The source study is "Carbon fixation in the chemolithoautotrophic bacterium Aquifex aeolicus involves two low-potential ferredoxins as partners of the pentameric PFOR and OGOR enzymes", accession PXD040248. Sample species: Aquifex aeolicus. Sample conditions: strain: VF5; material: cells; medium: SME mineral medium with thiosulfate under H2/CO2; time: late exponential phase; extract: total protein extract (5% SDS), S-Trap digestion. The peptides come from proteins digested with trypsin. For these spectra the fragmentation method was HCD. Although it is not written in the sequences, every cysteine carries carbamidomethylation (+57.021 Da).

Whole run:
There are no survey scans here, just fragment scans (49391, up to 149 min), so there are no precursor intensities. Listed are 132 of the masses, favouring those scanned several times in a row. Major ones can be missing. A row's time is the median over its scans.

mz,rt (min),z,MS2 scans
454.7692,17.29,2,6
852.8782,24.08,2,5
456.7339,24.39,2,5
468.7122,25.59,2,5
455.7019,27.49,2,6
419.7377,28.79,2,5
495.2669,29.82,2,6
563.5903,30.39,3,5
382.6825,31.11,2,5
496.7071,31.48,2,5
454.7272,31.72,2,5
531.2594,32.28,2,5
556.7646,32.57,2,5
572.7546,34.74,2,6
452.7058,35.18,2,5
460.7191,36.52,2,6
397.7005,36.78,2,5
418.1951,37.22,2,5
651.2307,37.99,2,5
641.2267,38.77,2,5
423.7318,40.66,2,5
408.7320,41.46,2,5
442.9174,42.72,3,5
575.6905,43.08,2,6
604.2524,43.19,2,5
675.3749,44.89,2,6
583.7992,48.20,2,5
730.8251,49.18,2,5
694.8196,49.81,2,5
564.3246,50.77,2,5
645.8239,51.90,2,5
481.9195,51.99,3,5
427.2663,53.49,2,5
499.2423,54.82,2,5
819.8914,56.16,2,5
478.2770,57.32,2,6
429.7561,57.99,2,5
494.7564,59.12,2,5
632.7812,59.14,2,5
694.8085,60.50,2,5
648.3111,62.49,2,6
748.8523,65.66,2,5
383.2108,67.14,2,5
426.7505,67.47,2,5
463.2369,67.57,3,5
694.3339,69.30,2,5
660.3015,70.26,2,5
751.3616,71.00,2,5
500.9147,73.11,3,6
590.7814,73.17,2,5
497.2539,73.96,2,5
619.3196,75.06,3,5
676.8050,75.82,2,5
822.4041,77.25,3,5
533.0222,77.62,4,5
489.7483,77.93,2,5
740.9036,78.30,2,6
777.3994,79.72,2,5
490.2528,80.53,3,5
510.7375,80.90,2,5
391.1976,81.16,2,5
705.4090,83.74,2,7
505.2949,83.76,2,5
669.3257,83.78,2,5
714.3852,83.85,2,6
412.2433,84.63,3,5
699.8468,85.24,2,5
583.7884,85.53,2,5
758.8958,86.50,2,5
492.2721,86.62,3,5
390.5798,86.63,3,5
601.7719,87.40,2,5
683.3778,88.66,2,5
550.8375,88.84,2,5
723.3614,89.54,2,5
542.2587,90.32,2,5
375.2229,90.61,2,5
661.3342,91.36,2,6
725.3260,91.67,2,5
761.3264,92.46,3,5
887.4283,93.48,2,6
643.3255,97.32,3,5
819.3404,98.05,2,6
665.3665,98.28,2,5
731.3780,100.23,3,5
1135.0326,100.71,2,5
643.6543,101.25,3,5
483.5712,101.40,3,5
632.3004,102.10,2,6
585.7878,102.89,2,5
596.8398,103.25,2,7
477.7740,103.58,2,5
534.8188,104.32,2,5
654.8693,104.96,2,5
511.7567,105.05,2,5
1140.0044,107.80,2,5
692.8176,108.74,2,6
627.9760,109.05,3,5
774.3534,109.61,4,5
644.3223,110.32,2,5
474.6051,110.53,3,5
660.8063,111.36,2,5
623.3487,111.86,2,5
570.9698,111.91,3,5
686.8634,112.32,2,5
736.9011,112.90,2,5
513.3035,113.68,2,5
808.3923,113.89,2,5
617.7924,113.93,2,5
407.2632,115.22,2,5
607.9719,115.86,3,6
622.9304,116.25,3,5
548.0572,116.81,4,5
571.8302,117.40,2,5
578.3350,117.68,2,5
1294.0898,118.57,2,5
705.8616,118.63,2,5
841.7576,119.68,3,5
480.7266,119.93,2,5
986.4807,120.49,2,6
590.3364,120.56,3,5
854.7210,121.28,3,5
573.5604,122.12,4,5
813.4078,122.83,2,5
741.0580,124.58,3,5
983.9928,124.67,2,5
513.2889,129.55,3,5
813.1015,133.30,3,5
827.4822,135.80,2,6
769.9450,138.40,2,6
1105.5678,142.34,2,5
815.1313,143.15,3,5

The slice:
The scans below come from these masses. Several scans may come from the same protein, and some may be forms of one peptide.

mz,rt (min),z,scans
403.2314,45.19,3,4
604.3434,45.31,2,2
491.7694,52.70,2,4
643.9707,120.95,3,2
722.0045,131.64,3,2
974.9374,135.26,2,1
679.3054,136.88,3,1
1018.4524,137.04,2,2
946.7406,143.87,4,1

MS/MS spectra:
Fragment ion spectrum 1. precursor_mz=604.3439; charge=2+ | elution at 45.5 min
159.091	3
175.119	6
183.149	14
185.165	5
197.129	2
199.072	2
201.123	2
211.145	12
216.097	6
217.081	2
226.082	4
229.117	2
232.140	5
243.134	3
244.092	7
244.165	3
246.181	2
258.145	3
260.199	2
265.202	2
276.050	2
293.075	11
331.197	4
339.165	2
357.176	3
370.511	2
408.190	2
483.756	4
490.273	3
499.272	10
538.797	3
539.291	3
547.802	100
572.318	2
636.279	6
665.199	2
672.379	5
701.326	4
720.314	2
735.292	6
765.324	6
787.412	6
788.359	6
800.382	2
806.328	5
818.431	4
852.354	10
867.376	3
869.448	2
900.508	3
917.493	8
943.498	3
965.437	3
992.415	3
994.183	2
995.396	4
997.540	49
Peaks accounted for:
- a2, 183.149
- int. LD-28, 201.123
- b2, 211.145
- int. SQ, 216.097
- int. LD, 229.117
- y2, 244.165
- y9-18^2, 490.273
- y9^2, 499.272
- y10-18^2, 538.797
- y10-17^2, 539.291
- y10^2, 547.802
- y6, 672.379
- y7, 787.412
- y9, 997.540
Best candidate: IPPLDSQGRPK
Certainty: near certain
Source protein: Hydrogenase small subunit (mbhS1, O66894)

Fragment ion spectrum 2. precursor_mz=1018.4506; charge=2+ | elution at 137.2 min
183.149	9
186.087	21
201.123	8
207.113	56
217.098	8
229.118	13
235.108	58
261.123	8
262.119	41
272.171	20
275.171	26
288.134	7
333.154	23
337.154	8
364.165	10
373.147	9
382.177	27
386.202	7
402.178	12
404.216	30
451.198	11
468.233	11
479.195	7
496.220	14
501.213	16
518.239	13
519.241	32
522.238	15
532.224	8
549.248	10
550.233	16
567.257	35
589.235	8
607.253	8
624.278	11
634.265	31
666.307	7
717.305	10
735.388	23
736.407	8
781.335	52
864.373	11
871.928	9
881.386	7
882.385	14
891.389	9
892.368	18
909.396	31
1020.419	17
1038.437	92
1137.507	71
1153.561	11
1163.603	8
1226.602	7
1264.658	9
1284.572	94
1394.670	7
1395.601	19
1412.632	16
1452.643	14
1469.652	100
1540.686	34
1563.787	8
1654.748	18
Peaks accounted for:
- int. NA, 186.087
- y2-17, 201.123
- a2, 207.113
- b2-18, 217.098
- int. VE, 229.118
- b2, 235.108
- int. FN, 262.119
- y3, 275.171
- int. FNA, 333.154
- b3-18, 364.165
- b3, 382.177
- y4-18, 386.202
- y4, 404.216
- b4-17, 479.195
- b4, 496.220
- y5, 519.241
- b5-18, 549.248
- b5-17, 550.233
- b5, 567.257
- b6-17, 607.253
- b6, 624.278
- y6, 634.265
- y7, 781.335
- b8-18, 881.386
- b8-17, 882.385
- y8-18, 891.389
- y8-17, 892.368
- y8, 909.396
- y9-18, 1020.419
- y9, 1038.437
- y10, 1137.507
- y11, 1284.572
- y12-17, 1395.601
- y12, 1412.632
- y13, 1469.652
- y14, 1540.686
- y15, 1654.748
Best candidate: SFFNAGQFVEQFDDEGAK
Certainty: near certain
Source protein: Hydrogenase small subunit (mbhS1, O66894)

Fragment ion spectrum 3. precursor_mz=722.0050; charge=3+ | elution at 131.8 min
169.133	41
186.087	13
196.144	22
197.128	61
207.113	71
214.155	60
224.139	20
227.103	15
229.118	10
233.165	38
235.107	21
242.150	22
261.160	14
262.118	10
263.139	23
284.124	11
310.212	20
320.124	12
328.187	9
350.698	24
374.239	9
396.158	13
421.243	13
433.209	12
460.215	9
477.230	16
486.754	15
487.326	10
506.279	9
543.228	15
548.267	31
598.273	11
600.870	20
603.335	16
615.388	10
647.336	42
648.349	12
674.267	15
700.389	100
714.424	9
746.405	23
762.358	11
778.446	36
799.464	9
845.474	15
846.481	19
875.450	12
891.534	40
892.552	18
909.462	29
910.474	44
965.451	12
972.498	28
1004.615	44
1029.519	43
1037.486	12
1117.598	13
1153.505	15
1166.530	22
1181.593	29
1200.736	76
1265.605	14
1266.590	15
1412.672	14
Against scan 2, this peptide measures about 128.11 Da heavier. Shared peaks include scan 2's b2. Moved by the same mass: scan 2's y5 to 647.336 (y6 here), y6 to 762.358 (y7 here), y8 to 1037.486 (y9 here), y9 to 1166.530 (y10 here), y10 to 1265.605 (y11 here).
Peaks accounted for:
- a2, 207.113
- b2, 235.107
- y6, 647.336
- y7, 762.358
- y17^2, 965.451
- y9, 1037.486
- y10, 1166.530
- y11, 1265.605
- y12, 1412.672
Best candidate: SFFNAGQFVEQFDDEGAKK
Certainty: very likely
Source protein: Hydrogenase small subunit (mbhS1, O66894)
Apparently also in the isolation window: QLPVILYQIQVK/2 at m/z 721.44, with b2 242.150, y3 374.239, y4 487.326, y6 778.446, y7 891.534, y8 1004.615, y10 1200.736

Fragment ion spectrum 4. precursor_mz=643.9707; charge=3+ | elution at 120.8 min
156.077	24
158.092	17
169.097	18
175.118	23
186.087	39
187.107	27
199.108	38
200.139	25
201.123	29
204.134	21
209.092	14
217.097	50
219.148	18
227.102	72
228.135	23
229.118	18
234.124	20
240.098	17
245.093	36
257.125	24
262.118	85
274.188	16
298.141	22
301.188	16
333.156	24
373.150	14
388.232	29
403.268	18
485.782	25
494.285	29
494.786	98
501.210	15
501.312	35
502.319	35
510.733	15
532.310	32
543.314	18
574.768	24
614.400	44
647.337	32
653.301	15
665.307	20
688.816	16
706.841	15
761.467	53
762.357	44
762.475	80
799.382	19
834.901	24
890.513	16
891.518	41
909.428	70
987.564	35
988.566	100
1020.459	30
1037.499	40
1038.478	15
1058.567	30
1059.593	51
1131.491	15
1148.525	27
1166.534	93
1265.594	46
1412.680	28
Relative to scan 3, the neutral mass is about 234.10 Da lighter. Recurring here: that scan's y6, y7, y9, y10, y11 and y12.
Peaks accounted for:
- a2, 234.124
- b2-17, 245.093
- int. AGQ, 257.125
- b2, 262.118
- b3, 333.156
- b4-17, 373.150
- y4, 403.268
- b5-17, 501.210
- y9-17^2, 510.733
- y5, 532.310
- y10-18^2, 574.768
- y6, 647.337
- b6, 665.307
- y12^2, 706.841
- y7, 762.357
- y14^2, 799.382
- y15^2, 834.901
- y8, 909.428
- y9-17, 1020.459
- y9, 1037.499
- y10-18, 1148.525
- y10, 1166.534
- y11, 1265.594
- y12, 1412.680
Best candidate: FNAGQFVEQFDDEGAKK
Certainty: near certain
Source protein: Hydrogenase small subunit (mbhS1, O66894)

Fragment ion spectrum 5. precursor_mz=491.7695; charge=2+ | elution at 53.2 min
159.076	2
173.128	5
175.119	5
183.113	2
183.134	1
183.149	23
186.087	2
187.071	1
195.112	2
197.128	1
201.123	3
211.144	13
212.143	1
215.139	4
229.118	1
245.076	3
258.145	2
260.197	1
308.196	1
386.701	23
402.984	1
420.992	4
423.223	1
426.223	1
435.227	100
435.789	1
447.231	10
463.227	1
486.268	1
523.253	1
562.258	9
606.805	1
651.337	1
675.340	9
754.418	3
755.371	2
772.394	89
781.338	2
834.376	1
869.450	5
Against scan 1, this peptide measures about 225.15 Da lighter. Recurring here: that scan's b2. Shifted by that mass, divided by the ion's charge: that scan's y6 to 447.231 (y4 here), y7 to 562.258 (y5 here), y9 to 772.394 (y7 here), y9^2 to 386.701 (y7^2 here), y10^2 to 435.227 (y8^2 here).
Peaks accounted for:
- y1, 175.119
- a2, 183.149
- int. QG, 186.087
- int. PP, 195.112
- int. LD-28, 201.123
- b2, 211.144
- int. LD, 229.118
- b3, 308.196
- y7^2, 386.701
- int. PPLD, 423.223
- y8-18^2, 426.223
- y8^2, 435.227
- y4, 447.231
- y5, 562.258
- y6, 675.340
- y7-17, 755.371
- y7, 772.394
- y8, 869.450
Best candidate: IPPLDSQGR
Certainty: near certain
Source protein: Hydrogenase small subunit (mbhS1, O66894)

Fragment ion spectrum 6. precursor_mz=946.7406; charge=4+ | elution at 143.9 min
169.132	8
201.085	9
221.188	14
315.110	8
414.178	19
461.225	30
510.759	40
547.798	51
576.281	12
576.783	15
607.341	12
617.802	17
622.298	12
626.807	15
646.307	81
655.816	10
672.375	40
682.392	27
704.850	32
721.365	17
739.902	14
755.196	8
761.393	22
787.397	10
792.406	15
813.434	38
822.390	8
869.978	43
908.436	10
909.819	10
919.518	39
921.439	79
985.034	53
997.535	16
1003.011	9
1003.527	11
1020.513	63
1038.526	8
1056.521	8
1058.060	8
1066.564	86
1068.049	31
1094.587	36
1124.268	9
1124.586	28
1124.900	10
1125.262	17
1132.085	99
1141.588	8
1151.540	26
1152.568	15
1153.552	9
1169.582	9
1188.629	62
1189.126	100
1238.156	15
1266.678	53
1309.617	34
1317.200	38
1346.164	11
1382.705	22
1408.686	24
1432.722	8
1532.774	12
Peaks accounted for:
- a2, 169.132
- int. AE, 201.085
- int. GCP, 315.110
- b4, 414.178
- y10^2, 547.798
- int. PPIAEV, 607.341
- y6, 672.375
- y12^2, 682.392
- b7, 721.365
- y13^2, 739.902
- y7, 787.397
- b8, 792.406
- y14^2, 813.434
- y15^2, 869.978
- y16^2, 919.518
- b9, 921.439
- y17^2, 985.034
- y9, 997.535
- b10, 1020.513
- y18-17^2, 1058.060
- y18^2, 1066.564
- y10, 1094.587
- y19^2, 1132.085
- b11, 1151.540
- y20^2, 1188.629
- y20^2 iso1, 1189.126
- y21^2, 1238.156
- y22^2, 1266.678
- b13, 1309.617
- y23^2, 1317.200
- y24^2, 1382.705
- b14, 1408.686
Best candidate: PVGCPPIAEVMTGVIMYMVLFDRIPPLDSQGRPK
Certainty: long shot
Lower-ranked matches: VPGCPPIAEVMTGVIMYMVLFDRIPPLDSQGRPK - long shot
These differ by one swap of neighbours.

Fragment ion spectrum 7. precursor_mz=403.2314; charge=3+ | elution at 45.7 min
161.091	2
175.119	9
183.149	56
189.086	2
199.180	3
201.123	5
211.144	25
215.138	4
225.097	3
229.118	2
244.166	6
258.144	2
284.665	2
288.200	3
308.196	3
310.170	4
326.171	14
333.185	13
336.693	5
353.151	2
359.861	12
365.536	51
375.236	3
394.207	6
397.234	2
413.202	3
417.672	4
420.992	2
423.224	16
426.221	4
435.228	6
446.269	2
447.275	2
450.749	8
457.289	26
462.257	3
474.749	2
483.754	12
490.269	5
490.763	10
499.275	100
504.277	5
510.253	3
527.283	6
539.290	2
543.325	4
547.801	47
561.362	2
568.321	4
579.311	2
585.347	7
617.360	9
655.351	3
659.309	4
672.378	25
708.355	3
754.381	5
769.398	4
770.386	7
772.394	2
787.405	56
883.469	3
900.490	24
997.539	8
The same neutral mass as scan 1, at another charge and at about the same time. Shared peaks include scan 1's b2, y2, y6, y7, y9, y9^2 and y10^2.
Peaks accounted for:
- a2, 183.149
- int. LD-28, 201.123
- b2, 211.144
- int. LD, 229.118
- y2, 244.166
- y5-17^2, 284.665
- b3, 308.196
- int. PLD, 326.171
- y9^3, 333.185
- y6^2, 336.693
- y10^3, 365.536
- y7^2, 394.207
- int. PLDS, 413.202
- int. PPLD, 423.224
- y8^2, 450.749
- y4, 457.289
- y9-18^2, 490.269
- y9-17^2, 490.763
- y9^2, 499.275
- int. PPLDS, 510.253
- y10-17^2, 539.290
- y10^2, 547.801
- y5-17, 568.321
- y5, 585.347
- y6-17, 655.351
- y6, 672.378
- y7-18, 769.398
- y7-17, 770.386
- y7, 787.405
- y8-17, 883.469
- y8, 900.490
- y9, 997.539
Best candidate: IPPLDSQGRPK
Certainty: near certain
Source protein: Hydrogenase small subunit (mbhS1, O66894)

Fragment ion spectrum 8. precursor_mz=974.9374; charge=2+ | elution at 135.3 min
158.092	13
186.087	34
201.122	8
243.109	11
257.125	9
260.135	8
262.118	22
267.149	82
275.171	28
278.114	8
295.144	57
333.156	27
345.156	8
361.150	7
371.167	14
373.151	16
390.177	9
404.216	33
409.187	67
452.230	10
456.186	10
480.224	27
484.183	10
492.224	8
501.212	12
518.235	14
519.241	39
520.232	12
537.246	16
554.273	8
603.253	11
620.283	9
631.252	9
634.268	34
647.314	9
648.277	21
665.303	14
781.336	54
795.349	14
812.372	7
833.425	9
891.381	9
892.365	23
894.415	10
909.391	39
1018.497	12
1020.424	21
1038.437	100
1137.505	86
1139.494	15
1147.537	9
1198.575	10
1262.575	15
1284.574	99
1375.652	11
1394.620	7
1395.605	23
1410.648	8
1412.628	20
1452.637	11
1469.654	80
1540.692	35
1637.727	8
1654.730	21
Relative to scan 2, the neutral mass is about 87.03 Da lighter. The peaks in common include that scan's y8, y9, y10, y11, y12, y13, y14 and y15. Moved by the same mass: scan 2's b3 to 295.144 (b2 here), b4 to 409.187 (b3 here), b5 to 480.224 (b4 here), b6 to 537.246 (b5 here).
Peaks accounted for:
- int. NA-28, 158.092
- int. NA, 186.087
- y2-17, 201.122
- int. NAG, 243.109
- int. AGQ, 257.125
- int. FN, 262.118
- a2, 267.149
- y3, 275.171
- b2, 295.144
- int. FNA, 333.156
- int. NAGQ, 371.167
- int. FNAG, 390.177
- y4, 404.216
- b3, 409.187
- a4, 452.230
- b4, 480.224
- y5, 519.241
- b5, 537.246
- y6, 634.268
- b6-17, 648.277
- b6, 665.303
- y7, 781.336
- b7-17, 795.349
- b7, 812.372
- y8-18, 891.381
- y8-17, 892.365
- b8-17, 894.415
- y8, 909.391
- y9-18, 1020.424
- y9, 1038.437
- y10, 1137.505
- y11, 1284.574
- y12-18, 1394.620
- y12-17, 1395.605
- y12, 1412.628
- y13-17, 1452.637
- y13, 1469.654
- y14, 1540.692
- y15, 1654.730
Best candidate: FFNAGQFVEQFDDEGAK
Certainty: near certain
Source protein: Hydrogenase small subunit (mbhS1, O66894)

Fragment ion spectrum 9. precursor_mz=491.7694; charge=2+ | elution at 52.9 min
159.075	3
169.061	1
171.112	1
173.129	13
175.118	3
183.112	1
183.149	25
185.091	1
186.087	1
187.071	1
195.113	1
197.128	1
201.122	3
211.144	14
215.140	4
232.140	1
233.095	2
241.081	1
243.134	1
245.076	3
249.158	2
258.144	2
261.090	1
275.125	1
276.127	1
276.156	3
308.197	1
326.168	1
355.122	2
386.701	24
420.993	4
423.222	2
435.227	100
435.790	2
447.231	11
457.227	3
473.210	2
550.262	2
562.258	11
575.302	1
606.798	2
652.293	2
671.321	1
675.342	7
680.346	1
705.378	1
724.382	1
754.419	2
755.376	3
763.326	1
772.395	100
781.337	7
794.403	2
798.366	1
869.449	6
The same precursor as scan 5 and at about the same time. The peaks in common include scan 5's y1, y4, y5, y6, y7, y7^2, y8 and y8^2.
Peaks accounted for:
- y1, 175.118
- a2, 183.149
- int. QG, 186.087
- int. PP, 195.113
- b2, 211.144
- y2, 232.140
- b3, 308.197
- int. PLD, 326.168
- y7^2, 386.701
- int. PPLD, 423.222
- y8^2, 435.227
- y4, 447.231
- y5, 562.258
- y6, 675.342
- y7, 772.395
- y8, 869.449
Best candidate: IPPLDSQGR
Certainty: near certain
Source protein: Hydrogenase small subunit (mbhS1, O66894)

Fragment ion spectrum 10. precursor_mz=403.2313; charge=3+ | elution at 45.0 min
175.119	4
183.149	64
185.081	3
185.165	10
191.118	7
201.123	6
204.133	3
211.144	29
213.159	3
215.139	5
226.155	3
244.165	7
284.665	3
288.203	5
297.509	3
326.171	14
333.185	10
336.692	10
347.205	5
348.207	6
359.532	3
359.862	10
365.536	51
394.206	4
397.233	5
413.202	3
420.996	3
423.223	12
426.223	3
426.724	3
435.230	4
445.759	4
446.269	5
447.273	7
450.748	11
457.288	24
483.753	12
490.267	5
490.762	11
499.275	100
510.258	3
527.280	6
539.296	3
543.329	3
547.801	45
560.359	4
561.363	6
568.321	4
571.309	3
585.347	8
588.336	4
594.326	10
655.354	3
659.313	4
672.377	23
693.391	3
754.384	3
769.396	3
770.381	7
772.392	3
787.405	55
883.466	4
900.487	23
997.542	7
Same precursor as scan 7. Shared peaks include scan 7's y7^2, y8, y8^2, y9, y9^2, y9^3, y10^2 and y10^3.
Peaks accounted for:
- a2, 183.149
- b2, 211.144
- y2-18, 226.155
- y2, 244.165
- y5-17^2, 284.665
- int. PLD, 326.171
- y9^3, 333.185
- y6^2, 336.692
- y10^3, 365.536
- y7^2, 394.206
- int. PLDS, 413.202
- int. PPLD, 423.223
- y8^2, 450.748
- y4, 457.288
- y9-18^2, 490.267
- y9-17^2, 490.762
- y9^2, 499.275
- int. PPLDS, 510.258
- y10^2, 547.801
- y5-17, 568.321
- y5, 585.347
- y6-17, 655.354
- y6, 672.377
- y7-18, 769.396
- y7-17, 770.381
- y7, 787.405
- y8-17, 883.466
- y8, 900.487
- y9, 997.542
Best candidate: IPPLDSQGRPK
Certainty: near certain
Source protein: Hydrogenase small subunit (mbhS1, O66894)

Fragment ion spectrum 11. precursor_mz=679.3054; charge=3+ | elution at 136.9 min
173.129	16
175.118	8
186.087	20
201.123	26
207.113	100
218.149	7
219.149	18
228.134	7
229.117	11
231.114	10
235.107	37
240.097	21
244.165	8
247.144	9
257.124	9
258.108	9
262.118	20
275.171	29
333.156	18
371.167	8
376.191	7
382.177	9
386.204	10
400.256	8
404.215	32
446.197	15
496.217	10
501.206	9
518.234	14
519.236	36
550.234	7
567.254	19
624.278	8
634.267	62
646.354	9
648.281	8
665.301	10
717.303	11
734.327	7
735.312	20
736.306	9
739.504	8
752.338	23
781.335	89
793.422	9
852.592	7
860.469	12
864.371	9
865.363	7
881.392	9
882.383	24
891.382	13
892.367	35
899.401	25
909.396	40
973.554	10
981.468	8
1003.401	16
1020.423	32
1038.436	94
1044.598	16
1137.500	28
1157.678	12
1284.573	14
The same neutral mass as scan 2, at another charge and at about the same time. Recurring here: that scan's y4, y5, y6, y7, y8, y9, y10 and y11.
Peaks accounted for:
- int. NA, 186.087
- y2-17, 201.123
- a2, 207.113
- y2, 218.149
- int. FV-28, 219.149
- int. VE, 229.117
- b2, 235.107
- int. EQ-18, 240.097
- int. FV, 247.144
- int. AGQ, 257.124
- int. EQ, 258.108
- int. FN, 262.118
- y3, 275.171
- int. FNA, 333.156
- int. NAGQ, 371.167
- b3, 382.177
- y4-18, 386.204
- y4, 404.215
- y8-18^2, 446.197
- b4, 496.217
- y5, 519.236
- b5-17, 550.234
- b5, 567.254
- b6, 624.278
- y6, 634.267
- b7-18, 734.327
- b7-17, 735.312
- b7, 752.338
- y7, 781.335
- b8-18, 881.392
- b8-17, 882.383
- y8-18, 891.382
- y8-17, 892.367
- b8, 899.401
- y8, 909.396
- y9-18, 1020.423
- y9, 1038.436
- y10, 1137.500
- y11, 1284.573
Best candidate: SFFNAGQFVEQFDDEGAK
Certainty: near certain
Source protein: Hydrogenase small subunit (mbhS1, O66894)

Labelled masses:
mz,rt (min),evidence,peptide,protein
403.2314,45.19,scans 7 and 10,IPPLDSQGRPK,mbhS1
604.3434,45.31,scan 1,IPPLDSQGRPK,mbhS1
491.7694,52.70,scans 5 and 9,IPPLDSQGR,mbhS1
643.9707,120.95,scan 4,FNAGQFVEQFDDEGAKK,mbhS1
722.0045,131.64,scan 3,SFFNAGQFVEQFDDEGAKK,mbhS1
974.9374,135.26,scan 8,FFNAGQFVEQFDDEGAK,mbhS1
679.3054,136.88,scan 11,SFFNAGQFVEQFDDEGAK,mbhS1
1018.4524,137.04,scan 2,SFFNAGQFVEQFDDEGAK,mbhS1
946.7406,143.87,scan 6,PVGCPPIAEVMTGVIMYMVLFDRIPPLDSQGRPK (only a guess),-

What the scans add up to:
- Scans 1, 2, 3, 4, 5, 7, 8, 9, 10 and 11: 6 peptides of Hydrogenase small subunit (mbhS1, O66894). These scans cover residues 211-221 and 236-254 of its 353 residues.